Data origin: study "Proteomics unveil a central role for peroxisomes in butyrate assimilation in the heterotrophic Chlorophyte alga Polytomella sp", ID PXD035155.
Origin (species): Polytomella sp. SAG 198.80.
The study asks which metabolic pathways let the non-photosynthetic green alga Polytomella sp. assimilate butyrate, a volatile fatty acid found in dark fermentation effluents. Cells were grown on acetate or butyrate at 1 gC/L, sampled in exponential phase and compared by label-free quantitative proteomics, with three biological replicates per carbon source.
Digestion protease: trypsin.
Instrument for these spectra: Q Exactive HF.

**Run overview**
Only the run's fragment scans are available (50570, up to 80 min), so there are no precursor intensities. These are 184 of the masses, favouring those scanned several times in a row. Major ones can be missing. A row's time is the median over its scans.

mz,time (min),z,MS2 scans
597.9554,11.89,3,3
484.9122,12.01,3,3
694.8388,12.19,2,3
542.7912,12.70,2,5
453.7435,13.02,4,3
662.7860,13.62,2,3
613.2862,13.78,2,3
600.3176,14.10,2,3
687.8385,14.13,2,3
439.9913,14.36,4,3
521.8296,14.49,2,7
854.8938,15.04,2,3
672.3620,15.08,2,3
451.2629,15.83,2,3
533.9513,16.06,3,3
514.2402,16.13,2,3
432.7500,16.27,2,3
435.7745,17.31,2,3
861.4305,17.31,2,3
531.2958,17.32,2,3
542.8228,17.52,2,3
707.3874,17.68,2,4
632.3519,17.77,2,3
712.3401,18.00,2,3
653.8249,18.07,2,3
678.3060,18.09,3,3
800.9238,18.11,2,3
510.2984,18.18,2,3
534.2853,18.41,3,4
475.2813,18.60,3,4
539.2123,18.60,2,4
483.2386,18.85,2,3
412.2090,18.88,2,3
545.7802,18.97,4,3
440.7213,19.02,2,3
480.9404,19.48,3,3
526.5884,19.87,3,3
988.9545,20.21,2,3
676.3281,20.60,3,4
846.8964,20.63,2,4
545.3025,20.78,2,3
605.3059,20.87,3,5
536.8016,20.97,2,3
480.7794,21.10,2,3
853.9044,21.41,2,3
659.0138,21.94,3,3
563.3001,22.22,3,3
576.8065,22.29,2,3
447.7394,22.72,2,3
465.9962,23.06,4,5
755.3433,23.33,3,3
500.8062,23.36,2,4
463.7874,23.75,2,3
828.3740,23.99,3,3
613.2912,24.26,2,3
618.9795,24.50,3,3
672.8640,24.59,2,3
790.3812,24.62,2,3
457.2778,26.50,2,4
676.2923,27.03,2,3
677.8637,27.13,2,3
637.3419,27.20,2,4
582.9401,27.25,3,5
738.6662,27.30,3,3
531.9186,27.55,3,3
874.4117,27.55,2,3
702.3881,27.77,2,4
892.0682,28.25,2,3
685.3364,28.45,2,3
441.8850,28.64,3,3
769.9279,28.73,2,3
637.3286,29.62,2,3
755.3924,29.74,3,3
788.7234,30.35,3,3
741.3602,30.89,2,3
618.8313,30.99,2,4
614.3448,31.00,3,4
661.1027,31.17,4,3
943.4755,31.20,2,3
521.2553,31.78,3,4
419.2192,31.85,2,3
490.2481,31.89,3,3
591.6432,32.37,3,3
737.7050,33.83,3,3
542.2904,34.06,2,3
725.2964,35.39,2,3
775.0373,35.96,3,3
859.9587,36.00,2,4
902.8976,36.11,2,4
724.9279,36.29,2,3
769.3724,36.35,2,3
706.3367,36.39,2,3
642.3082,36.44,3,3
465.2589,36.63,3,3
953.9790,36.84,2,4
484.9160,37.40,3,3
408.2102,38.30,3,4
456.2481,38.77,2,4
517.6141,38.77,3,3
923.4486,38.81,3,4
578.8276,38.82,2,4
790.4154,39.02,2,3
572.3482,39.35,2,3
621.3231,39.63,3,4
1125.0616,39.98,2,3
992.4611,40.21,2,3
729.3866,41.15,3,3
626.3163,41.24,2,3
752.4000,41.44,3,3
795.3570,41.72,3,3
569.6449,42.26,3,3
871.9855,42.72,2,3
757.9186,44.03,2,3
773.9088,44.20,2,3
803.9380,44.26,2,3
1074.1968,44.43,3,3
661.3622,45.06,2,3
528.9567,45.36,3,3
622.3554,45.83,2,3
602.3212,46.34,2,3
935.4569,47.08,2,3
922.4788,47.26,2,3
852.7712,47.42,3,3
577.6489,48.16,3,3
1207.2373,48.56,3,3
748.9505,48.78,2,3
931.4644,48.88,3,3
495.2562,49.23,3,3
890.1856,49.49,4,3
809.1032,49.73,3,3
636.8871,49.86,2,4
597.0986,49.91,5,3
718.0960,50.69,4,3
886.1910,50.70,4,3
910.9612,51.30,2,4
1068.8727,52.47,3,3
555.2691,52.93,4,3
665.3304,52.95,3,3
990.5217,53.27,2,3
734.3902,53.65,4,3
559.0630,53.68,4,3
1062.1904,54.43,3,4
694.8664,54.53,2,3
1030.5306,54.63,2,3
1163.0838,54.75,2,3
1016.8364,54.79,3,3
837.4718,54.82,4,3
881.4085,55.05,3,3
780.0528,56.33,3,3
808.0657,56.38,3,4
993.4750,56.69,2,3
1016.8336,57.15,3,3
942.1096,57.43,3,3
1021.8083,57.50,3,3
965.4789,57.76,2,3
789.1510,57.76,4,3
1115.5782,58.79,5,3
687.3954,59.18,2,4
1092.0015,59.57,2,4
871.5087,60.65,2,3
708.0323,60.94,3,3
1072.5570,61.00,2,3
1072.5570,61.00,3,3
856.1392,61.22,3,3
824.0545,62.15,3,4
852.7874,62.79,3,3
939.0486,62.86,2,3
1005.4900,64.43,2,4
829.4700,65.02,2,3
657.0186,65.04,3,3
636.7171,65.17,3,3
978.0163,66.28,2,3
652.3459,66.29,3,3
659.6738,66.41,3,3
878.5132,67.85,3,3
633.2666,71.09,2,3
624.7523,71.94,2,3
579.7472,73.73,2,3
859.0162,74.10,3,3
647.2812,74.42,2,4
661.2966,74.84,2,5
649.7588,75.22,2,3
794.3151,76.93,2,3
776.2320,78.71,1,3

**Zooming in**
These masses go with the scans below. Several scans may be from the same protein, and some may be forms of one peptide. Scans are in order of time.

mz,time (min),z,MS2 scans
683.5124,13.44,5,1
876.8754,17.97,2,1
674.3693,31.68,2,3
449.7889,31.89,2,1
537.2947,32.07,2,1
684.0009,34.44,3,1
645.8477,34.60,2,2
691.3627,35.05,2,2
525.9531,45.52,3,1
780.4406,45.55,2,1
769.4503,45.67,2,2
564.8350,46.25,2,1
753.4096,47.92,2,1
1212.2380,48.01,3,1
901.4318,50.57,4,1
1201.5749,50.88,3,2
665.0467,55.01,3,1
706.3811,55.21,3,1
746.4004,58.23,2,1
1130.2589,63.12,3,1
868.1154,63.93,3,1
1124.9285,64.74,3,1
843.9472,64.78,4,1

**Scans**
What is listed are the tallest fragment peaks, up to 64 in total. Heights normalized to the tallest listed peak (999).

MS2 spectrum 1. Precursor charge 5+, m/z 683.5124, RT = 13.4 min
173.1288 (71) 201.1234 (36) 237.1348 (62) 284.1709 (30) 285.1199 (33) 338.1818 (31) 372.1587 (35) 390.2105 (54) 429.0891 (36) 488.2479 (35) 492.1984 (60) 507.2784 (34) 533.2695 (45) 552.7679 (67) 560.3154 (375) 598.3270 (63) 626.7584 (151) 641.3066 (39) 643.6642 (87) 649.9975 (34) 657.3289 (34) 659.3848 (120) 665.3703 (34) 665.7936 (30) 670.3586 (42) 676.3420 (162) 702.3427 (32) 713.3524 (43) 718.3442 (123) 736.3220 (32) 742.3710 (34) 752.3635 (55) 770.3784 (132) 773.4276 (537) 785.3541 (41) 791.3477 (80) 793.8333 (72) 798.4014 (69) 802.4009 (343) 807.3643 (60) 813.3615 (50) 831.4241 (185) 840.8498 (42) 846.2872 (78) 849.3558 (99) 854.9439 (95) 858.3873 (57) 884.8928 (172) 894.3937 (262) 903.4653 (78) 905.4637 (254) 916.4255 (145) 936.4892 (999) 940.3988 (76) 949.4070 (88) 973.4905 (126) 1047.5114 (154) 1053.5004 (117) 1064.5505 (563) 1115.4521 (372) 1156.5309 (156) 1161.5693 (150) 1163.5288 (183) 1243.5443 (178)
ID: none found

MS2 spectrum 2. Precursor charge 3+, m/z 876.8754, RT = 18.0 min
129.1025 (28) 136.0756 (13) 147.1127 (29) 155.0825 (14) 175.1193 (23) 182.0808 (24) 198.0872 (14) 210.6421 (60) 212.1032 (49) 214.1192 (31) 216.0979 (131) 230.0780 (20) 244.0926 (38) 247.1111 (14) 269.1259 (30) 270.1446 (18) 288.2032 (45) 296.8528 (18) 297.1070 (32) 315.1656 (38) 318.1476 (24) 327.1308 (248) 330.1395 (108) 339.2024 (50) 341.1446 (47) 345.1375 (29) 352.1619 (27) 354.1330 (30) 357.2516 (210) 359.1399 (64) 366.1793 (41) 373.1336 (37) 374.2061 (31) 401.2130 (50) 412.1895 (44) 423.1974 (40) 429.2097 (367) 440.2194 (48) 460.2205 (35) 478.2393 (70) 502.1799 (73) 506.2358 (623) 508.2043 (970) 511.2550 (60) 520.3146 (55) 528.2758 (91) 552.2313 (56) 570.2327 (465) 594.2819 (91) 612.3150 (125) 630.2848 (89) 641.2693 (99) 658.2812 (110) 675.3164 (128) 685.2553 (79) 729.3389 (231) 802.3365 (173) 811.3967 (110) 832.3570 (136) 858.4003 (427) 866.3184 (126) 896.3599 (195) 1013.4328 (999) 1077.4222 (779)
ID: unknown

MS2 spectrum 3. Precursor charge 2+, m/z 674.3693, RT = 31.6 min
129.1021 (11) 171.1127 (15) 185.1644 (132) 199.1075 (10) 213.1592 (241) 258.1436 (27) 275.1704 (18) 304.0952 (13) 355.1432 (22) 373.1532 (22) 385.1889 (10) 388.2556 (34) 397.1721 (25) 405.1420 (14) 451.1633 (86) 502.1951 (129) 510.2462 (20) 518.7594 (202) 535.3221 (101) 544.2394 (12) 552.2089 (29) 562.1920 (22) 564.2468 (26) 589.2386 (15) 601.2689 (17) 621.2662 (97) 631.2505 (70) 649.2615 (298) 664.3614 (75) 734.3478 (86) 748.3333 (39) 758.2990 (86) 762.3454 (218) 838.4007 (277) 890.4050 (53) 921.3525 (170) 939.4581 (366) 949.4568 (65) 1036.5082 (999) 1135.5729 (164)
ID: VLVPTC[+71.0371]EFIQK [probable, 90%]
From: isocitrate lyase (PPAR00522_LOCUS6380, A0A7S0UV70, Polytomella parva)
Labelled peaks:
129.1021: y1-H2O
171.1127: internal PT-CO
185.1644: a2
199.1075: internal PT
213.1592: b2
258.1436: y2-NH3
275.1704: y2
304.0952: internal C[+71.0371]E
355.1432: internal PTC[+71.0371]-H2O
373.1532: internal PTC[+71.0371]
388.2556: y3
405.1420: internal TC[+71.0371]E
451.1633: internal C[+71.0371]EF
502.1951: internal PTC[+71.0371]E
510.2462: y8-NH3²⁺
518.7594: y8²⁺
535.3221: y4
552.2089: internal TC[+71.0371]EF
564.2468: internal C[+71.0371]EFI
649.2615: internal PTC[+71.0371]EF
664.3614: y5
762.3454: internal PTC[+71.0371]EFI
838.4007: y6
939.4581: y7
1036.5082: y8
1135.5729: y9

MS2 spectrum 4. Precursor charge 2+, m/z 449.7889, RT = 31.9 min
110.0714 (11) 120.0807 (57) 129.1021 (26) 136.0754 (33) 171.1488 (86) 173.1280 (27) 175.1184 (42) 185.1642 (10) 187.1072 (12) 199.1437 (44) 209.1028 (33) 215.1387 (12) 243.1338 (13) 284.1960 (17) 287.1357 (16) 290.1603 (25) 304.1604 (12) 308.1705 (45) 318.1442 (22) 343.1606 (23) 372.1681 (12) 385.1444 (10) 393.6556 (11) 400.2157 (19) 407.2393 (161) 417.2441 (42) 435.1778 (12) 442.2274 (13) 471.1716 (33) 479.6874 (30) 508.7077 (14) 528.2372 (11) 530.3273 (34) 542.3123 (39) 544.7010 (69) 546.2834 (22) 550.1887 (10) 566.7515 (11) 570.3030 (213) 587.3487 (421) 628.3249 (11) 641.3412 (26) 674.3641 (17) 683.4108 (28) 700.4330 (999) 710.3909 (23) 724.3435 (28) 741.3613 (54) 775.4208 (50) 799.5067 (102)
ID: VVLGILER [secure, 99%]
From: Translation initiation factor eIF2B subunit alpha (PPAR00522_LOCUS6467, A0A7S0YAX7, Polytomella parva)
Labelled peaks:
171.1488: a2
175.1184: y1
199.1437: b2
215.1387: internal LE-CO
243.1338: internal LE
284.1960: internal LGI
287.1357: y2-NH3
304.1604: y2
400.2157: y3-NH3
417.2441: y3
530.3273: y4
587.3487: y5
683.4108: y6-NH3
700.4330: y6
799.5067: y7

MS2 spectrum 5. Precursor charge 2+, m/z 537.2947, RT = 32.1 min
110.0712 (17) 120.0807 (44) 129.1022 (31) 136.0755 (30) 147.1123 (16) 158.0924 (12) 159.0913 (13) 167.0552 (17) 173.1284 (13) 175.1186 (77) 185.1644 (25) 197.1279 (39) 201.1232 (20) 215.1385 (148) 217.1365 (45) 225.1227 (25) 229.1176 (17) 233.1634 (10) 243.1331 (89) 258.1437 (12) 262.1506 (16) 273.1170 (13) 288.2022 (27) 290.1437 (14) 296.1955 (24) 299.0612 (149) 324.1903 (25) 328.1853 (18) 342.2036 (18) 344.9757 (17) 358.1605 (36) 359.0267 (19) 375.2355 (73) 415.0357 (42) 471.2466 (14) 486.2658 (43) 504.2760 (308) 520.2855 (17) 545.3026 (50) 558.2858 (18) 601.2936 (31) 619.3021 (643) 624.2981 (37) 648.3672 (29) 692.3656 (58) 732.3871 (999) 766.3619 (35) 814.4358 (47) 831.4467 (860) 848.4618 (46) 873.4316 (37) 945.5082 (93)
ID: ELVLDELSR [secure, 99%]
From: Dynamin stalk domain-containing protein (PPAR00522_LOCUS448, A0A7S0Y764, Polytomella parva)
Labelled peaks:
158.0924: y1-NH3
173.1284: internal LS-CO
175.1186: y1
201.1232: internal LS
215.1385: a2
225.1227: b2-H2O
229.1176: internal LD
243.1331: b2
262.1506: y2
324.1903: b3-H2O
328.1853: internal VLD
342.2036: b3
358.1605: internal LDE
375.2355: y3
471.2466: internal LDEL
486.2658: y4-H2O
504.2760: y4
601.2936: y5-H2O
619.3021: y5
732.3871: y6
814.4358: y7-NH3

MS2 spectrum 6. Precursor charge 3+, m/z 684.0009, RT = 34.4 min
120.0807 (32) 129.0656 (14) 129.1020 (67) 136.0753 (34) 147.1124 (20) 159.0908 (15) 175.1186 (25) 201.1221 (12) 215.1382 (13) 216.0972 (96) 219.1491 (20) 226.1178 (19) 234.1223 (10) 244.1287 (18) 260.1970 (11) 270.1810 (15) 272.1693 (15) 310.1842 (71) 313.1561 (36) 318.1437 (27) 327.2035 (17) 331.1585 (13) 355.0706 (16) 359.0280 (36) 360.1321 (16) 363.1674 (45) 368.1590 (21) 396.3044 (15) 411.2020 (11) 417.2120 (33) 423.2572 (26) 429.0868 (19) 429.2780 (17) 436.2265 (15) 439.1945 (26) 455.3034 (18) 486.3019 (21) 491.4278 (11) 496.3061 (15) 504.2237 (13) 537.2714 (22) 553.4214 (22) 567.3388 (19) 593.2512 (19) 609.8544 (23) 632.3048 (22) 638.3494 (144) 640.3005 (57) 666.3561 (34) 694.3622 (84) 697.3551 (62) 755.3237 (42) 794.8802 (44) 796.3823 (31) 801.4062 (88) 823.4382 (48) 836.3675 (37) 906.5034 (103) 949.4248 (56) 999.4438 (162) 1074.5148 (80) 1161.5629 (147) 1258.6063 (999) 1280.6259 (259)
ID: TNFVSDKPSSWYSQLYK [secure, 99%]
From: 1-(5-phosphoribosyl)-5-[(5-phosphoribosylamino)methylideneamino] imidazole-4-carboxamide isomerase HISN3, chloroplastic (PPAR00522_LOCUS1369, A0A7S0YA08, Polytomella parva)
Labelled peaks:
120.0807: imm F
129.1020: y1-H2O
136.0753: imm Y
147.1124: y1
159.0908: imm W
216.0972: b2
244.1287: internal DK
331.1585: internal SDK
363.1674: b3
423.2572: y3
436.2265: b8-H2O²⁺
638.3494: y5
794.8802: y13²⁺
801.4062: y6
1074.5148: y8
1161.5629: y9
1258.6063: y10

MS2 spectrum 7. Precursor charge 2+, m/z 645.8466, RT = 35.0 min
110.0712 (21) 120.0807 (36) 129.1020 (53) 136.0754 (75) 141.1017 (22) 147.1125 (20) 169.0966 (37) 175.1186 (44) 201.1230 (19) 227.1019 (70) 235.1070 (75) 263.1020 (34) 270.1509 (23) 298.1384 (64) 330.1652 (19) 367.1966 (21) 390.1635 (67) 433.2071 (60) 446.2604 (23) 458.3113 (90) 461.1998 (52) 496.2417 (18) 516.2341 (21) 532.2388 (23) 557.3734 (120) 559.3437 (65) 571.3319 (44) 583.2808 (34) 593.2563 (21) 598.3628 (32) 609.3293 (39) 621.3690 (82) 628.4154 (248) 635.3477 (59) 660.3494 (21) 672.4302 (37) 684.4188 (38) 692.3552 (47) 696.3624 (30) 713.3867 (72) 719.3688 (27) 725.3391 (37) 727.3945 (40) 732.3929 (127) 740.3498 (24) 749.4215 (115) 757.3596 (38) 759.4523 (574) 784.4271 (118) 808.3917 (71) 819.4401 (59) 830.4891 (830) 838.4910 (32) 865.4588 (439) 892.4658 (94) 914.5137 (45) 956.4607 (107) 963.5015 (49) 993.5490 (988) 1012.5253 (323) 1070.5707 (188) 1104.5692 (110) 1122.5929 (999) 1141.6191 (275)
ID: APEYAMAVAVIR [secure, 99%]
From: Translation initiation factor eIF2B subunit alpha (PPAR00522_LOCUS6467, A0A7S0YAX7, Polytomella parva)
Labelled peaks:
136.0754: imm Y
141.1017: a2
169.0966: b2
175.1186: y1
227.1019: internal PE
235.1070: internal YA
298.1384: b3
390.1635: internal PEY
433.2071: a4
458.3113: y4
461.1998: b4
532.2388: b5
557.3734: y5
628.4154: y6
759.4523: y7
830.4891: y8
993.5490: y9
1122.5929: y10

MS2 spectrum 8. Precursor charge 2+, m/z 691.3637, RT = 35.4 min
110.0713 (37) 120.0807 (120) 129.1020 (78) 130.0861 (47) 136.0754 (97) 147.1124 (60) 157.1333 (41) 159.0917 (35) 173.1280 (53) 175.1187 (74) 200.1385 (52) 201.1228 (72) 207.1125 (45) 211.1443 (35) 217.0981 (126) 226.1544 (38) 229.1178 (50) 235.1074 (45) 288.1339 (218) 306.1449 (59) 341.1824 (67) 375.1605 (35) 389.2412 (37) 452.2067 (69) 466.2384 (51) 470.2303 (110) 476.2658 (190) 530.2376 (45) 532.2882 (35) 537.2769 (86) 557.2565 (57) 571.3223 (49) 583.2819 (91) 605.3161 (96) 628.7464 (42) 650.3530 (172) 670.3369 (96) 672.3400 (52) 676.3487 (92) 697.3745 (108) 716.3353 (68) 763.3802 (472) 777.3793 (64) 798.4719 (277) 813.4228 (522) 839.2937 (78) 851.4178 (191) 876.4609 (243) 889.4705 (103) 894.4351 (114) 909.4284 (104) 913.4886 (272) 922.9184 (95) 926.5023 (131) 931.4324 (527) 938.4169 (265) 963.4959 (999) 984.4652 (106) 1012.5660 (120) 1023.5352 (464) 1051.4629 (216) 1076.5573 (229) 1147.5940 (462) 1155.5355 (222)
ID: FSALSLSAESLEK [secure, 99%]
From: 1-(5-phosphoribosyl)-5-[(5-phosphoribosylamino)methylideneamino] imidazole-4-carboxamide isomerase HISN3, chloroplastic (PPAR00522_LOCUS1369, A0A7S0YA08, Polytomella parva)
Labelled peaks:
120.0807: imm F
129.1020: y1-H2O
130.0861: y1-NH3
147.1124: y1
207.1125: a2
217.0981: b2-H2O
235.1074: b2
288.1339: b3-H2O
306.1449: b3
389.2412: y3
476.2658: y4
605.3161: y5
676.3487: y6
763.3802: y7
876.4609: y8
963.4959: y9

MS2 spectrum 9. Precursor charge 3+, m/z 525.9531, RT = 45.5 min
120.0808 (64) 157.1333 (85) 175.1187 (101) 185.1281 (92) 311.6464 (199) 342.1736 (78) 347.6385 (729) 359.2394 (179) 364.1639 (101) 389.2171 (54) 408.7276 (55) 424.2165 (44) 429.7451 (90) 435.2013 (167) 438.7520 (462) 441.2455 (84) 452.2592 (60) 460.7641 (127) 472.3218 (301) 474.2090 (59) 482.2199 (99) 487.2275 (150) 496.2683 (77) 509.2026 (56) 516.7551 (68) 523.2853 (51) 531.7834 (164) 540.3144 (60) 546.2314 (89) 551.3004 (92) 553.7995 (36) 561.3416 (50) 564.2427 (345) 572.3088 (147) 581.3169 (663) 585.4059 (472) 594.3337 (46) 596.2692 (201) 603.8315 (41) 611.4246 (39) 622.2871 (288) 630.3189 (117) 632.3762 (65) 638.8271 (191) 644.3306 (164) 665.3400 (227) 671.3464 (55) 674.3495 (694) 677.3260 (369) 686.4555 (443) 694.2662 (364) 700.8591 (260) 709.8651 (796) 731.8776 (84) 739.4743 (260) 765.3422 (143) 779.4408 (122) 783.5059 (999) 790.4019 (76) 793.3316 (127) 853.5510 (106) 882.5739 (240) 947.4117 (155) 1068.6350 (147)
ID: LAADVADVPTLIIAR + a calcium ion in place of two protons (+37.947 Da) (site open) [probable, 90%]
From: isocitrate lyase (PPAR00522_LOCUS6380, A0A7S0UV70, Polytomella parva)
Labelled peaks:
157.1333: a2
175.1187: y1
185.1281: b2
359.2394: y3
472.3218: y4
523.2853: b6-H2O
553.7995: y10²⁺
585.4059: y5
686.4555: y6
694.2662: b7
731.8776: y14²⁺
765.3422: a8
783.5059: y7
793.3316: b8
882.5739: y8

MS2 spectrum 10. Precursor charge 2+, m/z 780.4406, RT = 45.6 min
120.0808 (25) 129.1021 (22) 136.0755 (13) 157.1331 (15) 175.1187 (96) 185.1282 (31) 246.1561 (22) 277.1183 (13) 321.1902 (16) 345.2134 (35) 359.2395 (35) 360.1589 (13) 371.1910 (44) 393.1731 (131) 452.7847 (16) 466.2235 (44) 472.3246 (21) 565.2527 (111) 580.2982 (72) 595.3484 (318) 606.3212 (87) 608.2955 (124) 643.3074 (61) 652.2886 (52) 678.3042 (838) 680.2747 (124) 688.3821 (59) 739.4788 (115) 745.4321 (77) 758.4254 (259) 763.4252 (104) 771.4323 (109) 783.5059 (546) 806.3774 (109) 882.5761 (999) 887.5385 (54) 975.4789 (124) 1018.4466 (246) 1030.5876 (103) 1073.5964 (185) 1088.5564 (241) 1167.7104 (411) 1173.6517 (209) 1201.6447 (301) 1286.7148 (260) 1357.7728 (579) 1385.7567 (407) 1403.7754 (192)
Relative to scan 9, the neutral mass is about 15.97 Da lighter. Recurring here: scan 9's b2, y1, y3, y4, y7 and y8. Shifted by that mass: that scan's b7 to 678.3042.
ID: LAADVADVPTLIIAR, carrying a sodium ion in place of a proton (+21.982 Da) at an undetermined site [probable, 90%]
From: isocitrate lyase (PPAR00522_LOCUS6380, A0A7S0UV70, Polytomella parva)
Labelled peaks:
157.1331: a2
175.1187: y1
185.1282: b2
246.1561: y2
359.2395: y3
393.1731: b4
472.3246: y4
678.3042: b7
688.3821: y13²⁺
771.4323: p-H2O²⁺
783.5059: y7
882.5761: y8
975.4789: b10
1088.5564: b11
1167.7104: y11
1173.6517: a12
1201.6447: b12
1286.7148: y12-H2O
1357.7728: a14
1385.7567: b14

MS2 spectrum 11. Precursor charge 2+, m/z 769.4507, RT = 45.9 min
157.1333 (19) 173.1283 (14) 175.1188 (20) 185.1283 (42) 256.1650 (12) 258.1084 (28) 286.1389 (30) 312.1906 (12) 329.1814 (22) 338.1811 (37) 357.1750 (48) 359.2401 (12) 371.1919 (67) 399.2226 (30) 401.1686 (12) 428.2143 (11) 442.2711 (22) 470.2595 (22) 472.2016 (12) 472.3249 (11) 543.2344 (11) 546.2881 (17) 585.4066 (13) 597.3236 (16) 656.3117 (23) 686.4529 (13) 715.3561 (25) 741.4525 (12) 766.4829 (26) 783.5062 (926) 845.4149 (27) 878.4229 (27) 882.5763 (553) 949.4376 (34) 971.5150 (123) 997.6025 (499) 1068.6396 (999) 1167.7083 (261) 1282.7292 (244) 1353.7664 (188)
Relative to scan 10, this peptide measures about 21.98 Da lighter. The peaks in common include that scan's b2, y1, y3, y4, y7, y8 and y11. Shifted by that mass: that scan's b4 to 371.1919.
ID: LAADVADVPTLIIAR [secure, 99%]
From: isocitrate lyase (PPAR00522_LOCUS6380, A0A7S0UV70, Polytomella parva)
Labelled peaks:
157.1333: a2
175.1188: y1
185.1283: b2
256.1650: b3
258.1084: internal AAD
286.1389: internal ADV
312.1906: internal PTL
357.1750: internal AADV
359.2401: y3
371.1919: b4
401.1686: internal DVAD
470.2595: b5
472.3249: y4
585.4066: y5
686.4529: y6
766.4829: y7-NH3
783.5062: y7
882.5763: y8
997.6025: y9
1068.6396: y10
1167.7083: y11
1282.7292: y12
1353.7664: y13

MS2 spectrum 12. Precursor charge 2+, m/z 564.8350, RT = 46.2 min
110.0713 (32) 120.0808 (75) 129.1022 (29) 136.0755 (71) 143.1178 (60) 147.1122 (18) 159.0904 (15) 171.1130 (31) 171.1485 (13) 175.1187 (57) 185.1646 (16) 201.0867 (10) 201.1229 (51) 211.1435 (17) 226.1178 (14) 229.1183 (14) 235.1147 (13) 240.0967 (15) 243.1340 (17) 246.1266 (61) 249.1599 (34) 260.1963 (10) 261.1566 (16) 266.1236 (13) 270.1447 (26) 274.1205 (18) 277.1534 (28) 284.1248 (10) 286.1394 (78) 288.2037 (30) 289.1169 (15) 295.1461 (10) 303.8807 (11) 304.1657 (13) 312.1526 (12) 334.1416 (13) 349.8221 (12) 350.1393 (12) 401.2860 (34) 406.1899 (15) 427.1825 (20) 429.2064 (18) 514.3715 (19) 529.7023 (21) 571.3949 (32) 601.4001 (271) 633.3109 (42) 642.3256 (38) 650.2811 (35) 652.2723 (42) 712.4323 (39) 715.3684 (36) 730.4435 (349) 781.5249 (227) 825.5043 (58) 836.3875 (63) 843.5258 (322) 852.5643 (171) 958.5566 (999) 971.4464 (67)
ID: AVDLESILIR [secure, 99%]
From: Intraflagellar transport protein 122 homolog (PPAR00522_LOCUS17044, A0A7S0VDQ0, Polytomella parva)
Labelled peaks:
143.1178: a2
171.1130: b2
175.1187: y1
201.1229: internal SI
229.1183: internal DL
243.1340: internal LE
286.1394: b3
288.2037: y2
401.2860: y3
514.3715: y4
601.4001: y5
712.4323: y6-H2O
730.4435: y6
843.5258: y7
958.5566: y8

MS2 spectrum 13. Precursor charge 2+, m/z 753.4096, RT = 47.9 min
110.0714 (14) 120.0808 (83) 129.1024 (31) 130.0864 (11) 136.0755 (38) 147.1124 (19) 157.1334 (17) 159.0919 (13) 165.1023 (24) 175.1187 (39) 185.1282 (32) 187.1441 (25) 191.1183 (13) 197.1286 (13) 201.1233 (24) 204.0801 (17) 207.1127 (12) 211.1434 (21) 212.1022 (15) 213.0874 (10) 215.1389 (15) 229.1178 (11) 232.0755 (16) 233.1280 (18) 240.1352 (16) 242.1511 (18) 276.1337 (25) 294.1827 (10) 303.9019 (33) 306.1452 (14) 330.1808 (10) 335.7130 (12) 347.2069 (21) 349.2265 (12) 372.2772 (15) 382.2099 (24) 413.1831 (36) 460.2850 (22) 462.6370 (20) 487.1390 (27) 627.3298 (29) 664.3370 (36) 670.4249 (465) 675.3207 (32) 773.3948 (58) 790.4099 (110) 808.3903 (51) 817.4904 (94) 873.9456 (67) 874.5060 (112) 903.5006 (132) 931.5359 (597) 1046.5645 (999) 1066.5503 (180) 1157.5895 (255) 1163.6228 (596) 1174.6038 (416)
ID: IAFQDGGFPLLATR [secure, 99%]
From: Intraflagellar transport protein 122 homolog (PPAR00522_LOCUS17044, A0A7S0VDQ0, Polytomella parva)
Labelled peaks:
120.0808: imm F
157.1334: a2
175.1187: y1
185.1282: b2
211.1434: internal PL
276.1337: internal FQ
330.1808: y3-NH3
347.2069: y3
460.2850: y4
670.4249: y6
817.4904: y7
874.5060: y8
931.5359: y9
1046.5645: y10
1157.5895: y11-NH3
1174.6038: y11

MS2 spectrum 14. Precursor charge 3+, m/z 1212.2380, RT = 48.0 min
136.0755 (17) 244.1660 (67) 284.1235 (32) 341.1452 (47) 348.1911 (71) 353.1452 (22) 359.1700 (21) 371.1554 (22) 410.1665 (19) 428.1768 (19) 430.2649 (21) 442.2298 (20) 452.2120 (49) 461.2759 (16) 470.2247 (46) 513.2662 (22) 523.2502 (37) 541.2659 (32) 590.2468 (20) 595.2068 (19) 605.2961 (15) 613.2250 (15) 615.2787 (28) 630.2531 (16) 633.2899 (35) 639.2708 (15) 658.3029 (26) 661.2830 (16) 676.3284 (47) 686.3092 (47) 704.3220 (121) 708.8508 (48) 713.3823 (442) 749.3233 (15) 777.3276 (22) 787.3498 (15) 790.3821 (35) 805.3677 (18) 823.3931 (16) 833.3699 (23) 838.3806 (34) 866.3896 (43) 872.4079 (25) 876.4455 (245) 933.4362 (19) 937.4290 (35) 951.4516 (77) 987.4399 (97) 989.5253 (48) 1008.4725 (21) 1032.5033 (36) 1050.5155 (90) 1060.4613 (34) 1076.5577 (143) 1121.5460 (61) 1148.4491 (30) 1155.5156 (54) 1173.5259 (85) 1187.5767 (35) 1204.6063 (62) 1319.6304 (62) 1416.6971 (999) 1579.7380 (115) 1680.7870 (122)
ID: AIYLSGW[+31.9898]QVAGDNNSAFQTYPDQSLYPADSVPK [probable, 85%] / none of these [outside chance, 15%]
From: isocitrate lyase (PPAR00522_LOCUS6380, A0A7S0UV70, Polytomella parva)
Labelled peaks:
136.0755: imm Y
244.1660: y2
284.1235: internal PAD
341.1452: internal PDQ
348.1911: b3
371.1554: internal PADS
428.1768: internal PDQS
430.2649: y4
461.2759: b4
470.2247: internal PADSV
704.3220: internal PDQSLY
708.8508: y13²⁺
713.3823: y7
790.3821: y14²⁺
823.3931: b7
876.4455: y8
933.4362: b8-H2O
951.4516: b8
989.5253: y9
1032.5033: b9-H2O
1050.5155: b9
1076.5577: y10
1121.5460: b10
1187.5767: y11-NH3
1204.6063: y11
1319.6304: y12
1416.6971: y13
1579.7380: y14
1680.7870: y15

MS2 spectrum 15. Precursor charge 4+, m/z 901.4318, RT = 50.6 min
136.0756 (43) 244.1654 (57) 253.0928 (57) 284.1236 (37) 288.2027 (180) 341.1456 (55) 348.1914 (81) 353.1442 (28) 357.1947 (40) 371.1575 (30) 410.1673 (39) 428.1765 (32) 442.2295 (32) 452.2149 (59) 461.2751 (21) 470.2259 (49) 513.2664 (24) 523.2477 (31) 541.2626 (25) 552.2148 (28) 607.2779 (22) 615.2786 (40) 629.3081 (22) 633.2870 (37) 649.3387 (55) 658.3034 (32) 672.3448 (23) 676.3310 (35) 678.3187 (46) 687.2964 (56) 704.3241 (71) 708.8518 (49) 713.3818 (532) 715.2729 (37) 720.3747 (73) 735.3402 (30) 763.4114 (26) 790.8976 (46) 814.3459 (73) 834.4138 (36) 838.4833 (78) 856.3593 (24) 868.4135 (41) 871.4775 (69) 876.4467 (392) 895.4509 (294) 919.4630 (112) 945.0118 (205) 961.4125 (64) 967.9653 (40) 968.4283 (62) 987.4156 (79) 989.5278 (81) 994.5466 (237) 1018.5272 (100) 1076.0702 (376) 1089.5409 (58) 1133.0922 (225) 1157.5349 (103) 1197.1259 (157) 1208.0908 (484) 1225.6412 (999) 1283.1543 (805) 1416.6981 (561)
Against scan 14, this peptide measures about 31.99 Da lighter. Recurring here: scan 14's b3, b4, y2, y7, y8, y9, y13 and y13²⁺. Shifted by that mass: that scan's b8 to 919.4630, b9 to 1018.5272.
ID: AIYLSGWQVAGDNNSAFQTYPDQSLYPADSVPK [probable, 90%]
From: isocitrate lyase (PPAR00522_LOCUS6380, A0A7S0UV70, Polytomella parva)
Labelled peaks:
136.0756: imm Y
244.1654: y2
284.1236: internal PAD
341.1456: internal PDQ
348.1914: b3
357.1947: y7²⁺
371.1575: internal PADS
428.1765: internal PDQS
461.2751: b4
470.2259: internal PADSV
541.2626: internal PDQSL
704.3241: internal PDQSLY
708.8518: y13²⁺
713.3818: y7
876.4467: y8
919.4630: b8
989.5278: y9
1018.5272: b9
1416.6981: y13

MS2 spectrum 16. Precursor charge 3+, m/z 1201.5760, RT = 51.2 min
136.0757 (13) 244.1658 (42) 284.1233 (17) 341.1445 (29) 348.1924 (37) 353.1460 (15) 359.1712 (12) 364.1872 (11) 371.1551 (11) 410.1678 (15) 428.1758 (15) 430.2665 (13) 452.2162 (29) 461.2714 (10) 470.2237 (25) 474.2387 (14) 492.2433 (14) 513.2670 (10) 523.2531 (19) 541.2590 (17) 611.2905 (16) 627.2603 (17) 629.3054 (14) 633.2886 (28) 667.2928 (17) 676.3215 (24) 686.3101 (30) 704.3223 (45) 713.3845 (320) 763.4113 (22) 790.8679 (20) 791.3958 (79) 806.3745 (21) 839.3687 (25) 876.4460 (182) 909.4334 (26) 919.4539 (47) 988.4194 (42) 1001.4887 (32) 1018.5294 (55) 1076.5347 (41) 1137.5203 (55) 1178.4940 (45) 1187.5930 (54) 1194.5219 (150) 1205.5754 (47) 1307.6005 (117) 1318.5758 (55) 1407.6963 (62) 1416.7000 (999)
Same neutral mass as scan 15, in a different charge state. The peaks in common include that scan's b3, b4, b8, b9, y2, y7, y8 and y13.
ID: AIYLSGWQVAGDNNSAFQTYPDQSLYPADSVPK [probable, 90%]
From: isocitrate lyase (PPAR00522_LOCUS6380, A0A7S0UV70, Polytomella parva)
Labelled peaks:
136.0757: imm Y
244.1658: y2
284.1233: internal PAD
341.1445: internal PDQ
348.1924: b3
364.1872: internal YLS
371.1551: internal PADS
428.1758: internal PDQS
430.2665: y4
461.2714: b4
470.2237: internal PADSV
492.2433: internal QSLY
541.2590: internal PDQSL
704.3223: internal PDQSLY
713.3845: y7
763.4113: a7
791.3958: b7
876.4460: y8
919.4539: b8
1018.5294: b9
1187.5930: y11-NH3
1416.7000: y13

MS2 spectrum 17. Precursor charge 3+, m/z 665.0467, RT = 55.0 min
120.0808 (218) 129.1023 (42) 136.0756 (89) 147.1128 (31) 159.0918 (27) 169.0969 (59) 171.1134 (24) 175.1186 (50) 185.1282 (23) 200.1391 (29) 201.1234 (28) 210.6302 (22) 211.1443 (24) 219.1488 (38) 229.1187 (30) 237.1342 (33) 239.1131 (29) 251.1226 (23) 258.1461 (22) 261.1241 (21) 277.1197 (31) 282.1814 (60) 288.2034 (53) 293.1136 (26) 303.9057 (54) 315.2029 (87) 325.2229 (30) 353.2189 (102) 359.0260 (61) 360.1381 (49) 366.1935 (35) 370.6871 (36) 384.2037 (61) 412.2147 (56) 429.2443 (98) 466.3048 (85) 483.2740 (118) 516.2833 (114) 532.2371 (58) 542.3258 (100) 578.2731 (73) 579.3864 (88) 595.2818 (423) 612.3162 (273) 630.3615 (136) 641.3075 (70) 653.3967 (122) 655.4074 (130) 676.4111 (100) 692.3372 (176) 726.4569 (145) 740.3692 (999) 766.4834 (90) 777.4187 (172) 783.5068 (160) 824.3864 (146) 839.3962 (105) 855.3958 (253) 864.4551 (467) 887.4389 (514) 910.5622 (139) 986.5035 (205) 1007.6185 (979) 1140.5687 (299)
ID: HVFVEQFVPAIAILNPAK [secure, 99%]
From: Dynamin stalk domain-containing protein (PPAR00522_LOCUS448, A0A7S0Y764, Polytomella parva)
Labelled peaks:
120.0808: imm F
129.1023: y1-H2O
147.1128: y1
169.0969: internal PA
185.1282: internal AI
200.1391: y2-H2O
201.1234: y2-NH3
229.1187: internal VE
237.1342: b2
282.1814: internal PAI
315.2029: y3
353.2189: internal PAIA
366.1935: b3-H2O
370.6871: b6²⁺
384.2037: b3
412.2147: y4-NH3
429.2443: y4
466.3048: internal PAIAI
483.2740: b4
542.3258: y5
579.3864: internal PAIAIL
612.3162: b5
655.4074: y6
726.4569: y7
740.3692: b6
887.4389: b7
910.5622: y9
986.5035: b8
1007.6185: y10

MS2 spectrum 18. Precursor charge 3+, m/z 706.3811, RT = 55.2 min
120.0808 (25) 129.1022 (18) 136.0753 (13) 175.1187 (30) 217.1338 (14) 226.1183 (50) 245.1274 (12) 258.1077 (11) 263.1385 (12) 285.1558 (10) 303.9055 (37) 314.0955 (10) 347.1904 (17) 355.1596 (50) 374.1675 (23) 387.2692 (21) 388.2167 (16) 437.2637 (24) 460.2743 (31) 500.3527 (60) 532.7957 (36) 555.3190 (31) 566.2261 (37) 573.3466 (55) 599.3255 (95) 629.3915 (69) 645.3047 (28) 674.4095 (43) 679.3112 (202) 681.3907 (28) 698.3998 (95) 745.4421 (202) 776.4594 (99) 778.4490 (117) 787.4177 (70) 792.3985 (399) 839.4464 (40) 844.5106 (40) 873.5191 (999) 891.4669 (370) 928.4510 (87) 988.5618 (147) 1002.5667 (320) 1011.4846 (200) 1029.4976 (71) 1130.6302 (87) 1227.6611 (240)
ID: NGAGAGHLLVPQEPFELLVR [probable, 90%]
From: Dynamin stalk domain-containing protein (PPAR00522_LOCUS448, A0A7S0Y764, Polytomella parva)
Labelled peaks:
120.0808: imm F
175.1187: y1
217.1338: internal PF-CO
226.1183: internal PQ
245.1274: internal PF
258.1077: internal QE
355.1596: internal PQE
374.1675: internal EPF
387.2692: y3
437.2637: y7²⁺
500.3527: y4
629.3915: y5
776.4594: y6
873.5191: y7
1002.5667: y8
1130.6302: y9
1227.6611: y10

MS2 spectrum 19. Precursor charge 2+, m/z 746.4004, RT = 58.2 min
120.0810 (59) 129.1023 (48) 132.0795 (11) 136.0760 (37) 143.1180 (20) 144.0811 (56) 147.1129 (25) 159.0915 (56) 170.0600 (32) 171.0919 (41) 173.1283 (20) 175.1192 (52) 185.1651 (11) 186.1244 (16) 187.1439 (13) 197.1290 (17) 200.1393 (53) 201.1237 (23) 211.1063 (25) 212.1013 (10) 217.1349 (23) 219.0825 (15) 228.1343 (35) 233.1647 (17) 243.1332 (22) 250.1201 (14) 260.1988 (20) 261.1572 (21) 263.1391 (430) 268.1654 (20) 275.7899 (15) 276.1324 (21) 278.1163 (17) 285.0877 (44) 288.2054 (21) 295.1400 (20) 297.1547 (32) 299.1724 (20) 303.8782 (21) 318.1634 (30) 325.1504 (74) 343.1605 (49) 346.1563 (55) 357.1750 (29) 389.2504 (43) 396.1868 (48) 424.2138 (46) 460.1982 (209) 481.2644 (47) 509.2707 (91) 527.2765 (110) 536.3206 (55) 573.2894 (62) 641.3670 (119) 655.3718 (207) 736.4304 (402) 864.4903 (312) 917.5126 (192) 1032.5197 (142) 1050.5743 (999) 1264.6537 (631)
ID: QVDVWQSLFTIR [secure, 99%]
From: PIK-related kinase FAT domain-containing protein (PPAR00522_LOCUS12026, A0A7S0UZ22, Polytomella parva)
Labelled peaks:
120.0810: imm F
159.0915: imm W
173.1283: internal SL-CO
175.1192: y1
200.1393: a2
201.1237: internal SL
211.1063: b2-NH3
228.1343: b2
233.1647: internal LF-CO
261.1572: internal LF
288.2054: y2
325.1504: b3-H2O
343.1605: b3
389.2504: y3
424.2138: b4-H2O
536.3206: y4
736.4304: y6
864.4903: y7
1050.5743: y8
1264.6537: y10

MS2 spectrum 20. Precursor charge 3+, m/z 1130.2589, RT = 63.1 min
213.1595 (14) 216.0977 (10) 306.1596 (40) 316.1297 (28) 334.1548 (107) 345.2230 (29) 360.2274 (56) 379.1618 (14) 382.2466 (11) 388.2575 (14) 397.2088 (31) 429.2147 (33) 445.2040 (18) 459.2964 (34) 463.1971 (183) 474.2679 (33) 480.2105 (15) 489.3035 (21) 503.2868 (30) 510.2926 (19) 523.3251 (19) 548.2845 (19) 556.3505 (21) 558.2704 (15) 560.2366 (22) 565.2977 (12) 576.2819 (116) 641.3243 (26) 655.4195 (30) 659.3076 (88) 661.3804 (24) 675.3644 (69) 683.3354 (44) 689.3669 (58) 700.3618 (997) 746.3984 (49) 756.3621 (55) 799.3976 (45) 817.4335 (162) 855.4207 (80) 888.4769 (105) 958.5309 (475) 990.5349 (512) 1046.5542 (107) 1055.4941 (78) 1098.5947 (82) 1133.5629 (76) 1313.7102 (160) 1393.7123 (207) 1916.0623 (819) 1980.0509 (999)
ID: FWELLQTNTYIPALGALTGHQAVEM[+15.9949]VTAGLK [probable, 90%]
From: isocitrate lyase (PPAR00522_LOCUS6380, A0A7S0UV70, Polytomella parva)
Labelled peaks:
306.1596: a2
334.1548: b2
379.1618: internal NTY
388.2575: y4
429.2147: internal WEL
445.2040: internal QTNT
463.1971: b3
480.2105: internal TNTY
489.3035: y5
523.3251: internal PALGAL
548.2845: a4
558.2704: b4-H2O
576.2819: b4
689.3669: b5
958.5309: y20-CH4SO²⁺
990.5349: y20²⁺
1133.5629: b9
1916.0623: y20-CH4SO
1980.0509: y20

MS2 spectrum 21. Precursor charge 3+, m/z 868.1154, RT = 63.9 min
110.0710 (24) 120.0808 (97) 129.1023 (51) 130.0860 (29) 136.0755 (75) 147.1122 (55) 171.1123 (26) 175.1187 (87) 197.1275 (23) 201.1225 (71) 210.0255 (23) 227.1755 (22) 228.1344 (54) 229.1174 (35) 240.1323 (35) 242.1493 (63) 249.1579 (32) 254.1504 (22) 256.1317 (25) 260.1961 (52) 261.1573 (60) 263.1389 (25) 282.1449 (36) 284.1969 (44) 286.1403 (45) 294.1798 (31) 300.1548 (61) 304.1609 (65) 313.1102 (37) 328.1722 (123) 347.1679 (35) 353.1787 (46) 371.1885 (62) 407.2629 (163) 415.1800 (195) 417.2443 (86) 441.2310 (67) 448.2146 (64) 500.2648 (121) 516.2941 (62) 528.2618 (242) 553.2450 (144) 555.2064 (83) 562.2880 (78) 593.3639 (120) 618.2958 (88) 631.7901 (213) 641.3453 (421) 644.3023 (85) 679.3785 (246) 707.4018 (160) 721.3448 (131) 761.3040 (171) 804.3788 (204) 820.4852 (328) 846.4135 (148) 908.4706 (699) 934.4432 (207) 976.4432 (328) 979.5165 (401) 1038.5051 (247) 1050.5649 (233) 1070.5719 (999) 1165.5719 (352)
ID: ALGEWSPIPVTYAGGARTIEDLER at M+1 [probable, 85%] / none of these [outside chance, 15%]
From: 1-(5-phosphoribosyl)-5-[(5-phosphoribosylamino)methylideneamino] imidazole-4-carboxamide isomerase HISN3, chloroplastic (PPAR00522_LOCUS1369, A0A7S0YA08, Polytomella parva)
Labelled peaks:
136.0755: imm Y
175.1187: y1
242.1493: b3
304.1609: y2
353.1787: b4-H2O
371.1885: b4
417.2443: y3
644.3023: b6
979.5165: y18²⁺
1050.5649: b10

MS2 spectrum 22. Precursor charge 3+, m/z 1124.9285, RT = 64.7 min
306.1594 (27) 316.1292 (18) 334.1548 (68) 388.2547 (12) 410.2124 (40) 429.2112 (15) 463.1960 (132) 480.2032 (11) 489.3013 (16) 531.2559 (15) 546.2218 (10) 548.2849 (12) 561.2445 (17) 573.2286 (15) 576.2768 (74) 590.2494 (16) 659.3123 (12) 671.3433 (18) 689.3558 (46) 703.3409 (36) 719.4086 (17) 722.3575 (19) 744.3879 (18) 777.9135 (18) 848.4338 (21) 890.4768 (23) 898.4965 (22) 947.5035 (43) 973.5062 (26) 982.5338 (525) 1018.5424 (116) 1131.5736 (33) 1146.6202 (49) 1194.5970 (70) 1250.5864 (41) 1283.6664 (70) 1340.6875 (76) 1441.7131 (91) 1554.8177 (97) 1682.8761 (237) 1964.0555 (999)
Relative to scan 20, the neutral mass is about 15.99 Da lighter. Recurring here: that scan's b2, b3, b4, b5, y4 and y5. Shifted by that mass, divided by the ion's charge: that scan's y20 to 1964.0555, y20²⁺ to 982.5338.
ID: FWELLQTNTYIPALGALTGHQAVEMVTAGLK [secure, 99%]
From: isocitrate lyase (PPAR00522_LOCUS6380, A0A7S0UV70, Polytomella parva)
Labelled peaks:
306.1594: a2
316.1292: internal WE
334.1548: b2
388.2547: y4
429.2112: internal WEL
463.1960: b3
480.2032: internal TNTY
489.3013: y5
548.2849: a4
576.2768: b4
671.3433: b5-H2O
689.3558: b5
719.4086: y7
777.9135: y15²⁺
898.4965: y18²⁺
982.5338: y20²⁺
1018.5424: y10
1146.6202: y11
1283.6664: y12
1340.6875: y13
1554.8177: y15
1682.8761: y17
1964.0555: y20

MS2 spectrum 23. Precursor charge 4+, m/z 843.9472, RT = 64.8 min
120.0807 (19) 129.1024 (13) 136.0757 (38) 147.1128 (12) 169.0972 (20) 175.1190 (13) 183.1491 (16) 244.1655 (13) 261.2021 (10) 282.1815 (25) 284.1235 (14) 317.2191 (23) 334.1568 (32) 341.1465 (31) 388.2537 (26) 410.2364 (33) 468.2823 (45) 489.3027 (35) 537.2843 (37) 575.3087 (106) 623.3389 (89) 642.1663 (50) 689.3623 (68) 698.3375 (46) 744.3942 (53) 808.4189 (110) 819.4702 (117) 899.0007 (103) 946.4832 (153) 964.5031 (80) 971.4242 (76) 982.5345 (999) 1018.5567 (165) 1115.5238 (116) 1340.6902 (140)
Same neutral mass as scan 22, at another charge and at about the same time. The peaks in common include that scan's b2, b5, y4, y5, y10, y13 and y20²⁺.
ID: FWELLQTNTYIPALGALTGHQAVEMVTAGLK [probable, 90%]
From: isocitrate lyase (PPAR00522_LOCUS6380, A0A7S0UV70, Polytomella parva)
Labelled peaks:
120.0807: imm F
129.1024: y1-H2O
136.0757: imm Y
147.1128: y1
169.0972: internal PA
282.1815: internal IPA
317.2191: y3
334.1568: b2
388.2537: y4
410.2364: internal PALGA
489.3027: y5
689.3623: b5
982.5345: y20²⁺
1018.5567: y10
1340.6902: y13

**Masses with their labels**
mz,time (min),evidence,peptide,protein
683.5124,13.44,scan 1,unknown,-
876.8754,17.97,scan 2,unknown,-
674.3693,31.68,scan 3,VLVPTC[+71.0371]EFIQK,isocitrate lyase (A0A7S0UV70)
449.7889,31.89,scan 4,VVLGILER,Translation initiation factor eIF2B subunit alpha (A0A7S0YAX7)
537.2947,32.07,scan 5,ELVLDELSR,Dynamin stalk domain-containing protein (A0A7S0Y764)
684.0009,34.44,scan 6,TNFVSDKPSSWYSQLYK,"1-(5-phosphoribosyl)-5-[(5-phosphoribosylamino)methylideneamino] imidazole-4-carboxamide isomerase HISN3, chloroplastic (A0A7S0YA08)"
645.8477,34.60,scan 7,APEYAMAVAVIR,Translation initiation factor eIF2B subunit alpha (A0A7S0YAX7)
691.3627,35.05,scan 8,FSALSLSAESLEK,"1-(5-phosphoribosyl)-5-[(5-phosphoribosylamino)methylideneamino] imidazole-4-carboxamide isomerase HISN3, chloroplastic (A0A7S0YA08)"
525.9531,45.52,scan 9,LAADVADVPTLIIAR with a calcium ion in place of two protons (+37.947 Da); the site is not settled,isocitrate lyase (A0A7S0UV70)
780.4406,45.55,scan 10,LAADVADVPTLIIAR with a sodium ion in place of a proton (+21.982 Da) (unlocalised),isocitrate lyase (A0A7S0UV70)
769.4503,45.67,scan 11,LAADVADVPTLIIAR,isocitrate lyase (A0A7S0UV70)
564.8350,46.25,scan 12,AVDLESILIR,Intraflagellar transport protein 122 homolog (A0A7S0VDQ0)
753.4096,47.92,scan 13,IAFQDGGFPLLATR,Intraflagellar transport protein 122 homolog (A0A7S0VDQ0)
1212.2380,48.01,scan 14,AIYLSGW[+31.9898]QVAGDNNSAFQTYPDQSLYPADSVPK,isocitrate lyase (A0A7S0UV70)
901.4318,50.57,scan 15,AIYLSGWQVAGDNNSAFQTYPDQSLYPADSVPK,isocitrate lyase (A0A7S0UV70)
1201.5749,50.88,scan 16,AIYLSGWQVAGDNNSAFQTYPDQSLYPADSVPK,isocitrate lyase (A0A7S0UV70)
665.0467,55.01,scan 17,HVFVEQFVPAIAILNPAK,Dynamin stalk domain-containing protein (A0A7S0Y764)
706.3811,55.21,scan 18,NGAGAGHLLVPQEPFELLVR,Dynamin stalk domain-containing protein (A0A7S0Y764)
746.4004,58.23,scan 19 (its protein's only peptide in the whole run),QVDVWQSLFTIR,PIK-related kinase FAT domain-containing protein (A0A7S0UZ22) (rests on one peptide)
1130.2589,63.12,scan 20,FWELLQTNTYIPALGALTGHQAVEM[+15.9949]VTAGLK,isocitrate lyase (A0A7S0UV70)
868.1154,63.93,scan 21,ALGEWSPIPVTYAGGARTIEDLER at M+1,"1-(5-phosphoribosyl)-5-[(5-phosphoribosylamino)methylideneamino] imidazole-4-carboxamide isomerase HISN3, chloroplastic (A0A7S0YA08)"
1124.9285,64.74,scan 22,FWELLQTNTYIPALGALTGHQAVEMVTAGLK,isocitrate lyase (A0A7S0UV70)
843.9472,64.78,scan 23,FWELLQTNTYIPALGALTGHQAVEMVTAGLK,isocitrate lyase (A0A7S0UV70)

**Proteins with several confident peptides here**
- Scans 3, 9, 10, 11, 14, 15, 16, 20, 22 and 23: 4 peptides of isocitrate lyase (PPAR00522_LOCUS6380, A0A7S0UV70, Polytomella parva). These scans cover residues 3-66, 144-154 and 160-174 of its 174 residues.
- Scans 4 and 7: 2 peptides of Translation initiation factor eIF2B subunit alpha (PPAR00522_LOCUS6467, A0A7S0YAX7, Polytomella parva). These scans cover residues 42-53 and 161-168 of its 332 residues.
- Scans 5, 17 and 18: 3 peptides of Dynamin stalk domain-containing protein (PPAR00522_LOCUS448, A0A7S0Y764, Polytomella parva). These scans cover residues 74-91, 104-123 and 138-146 of its 221 residues.
- Scans 6, 8 and 21: 3 peptides of 1-(5-phosphoribosyl)-5-[(5-phosphoribosylamino)methylideneamino] imidazole-4-carboxamide isomerase HISN3, chloroplastic (PPAR00522_LOCUS1369, A0A7S0YA08, Polytomella parva). These scans cover residues 73-89, 196-208 and 237-260 of its 298 residues.
- Scans 12 and 13: 2 peptides of Intraflagellar transport protein 122 homolog (PPAR00522_LOCUS17044, A0A7S0VDQ0, Polytomella parva). These scans cover residues 831-844 and 990-999 of its 1203 residues.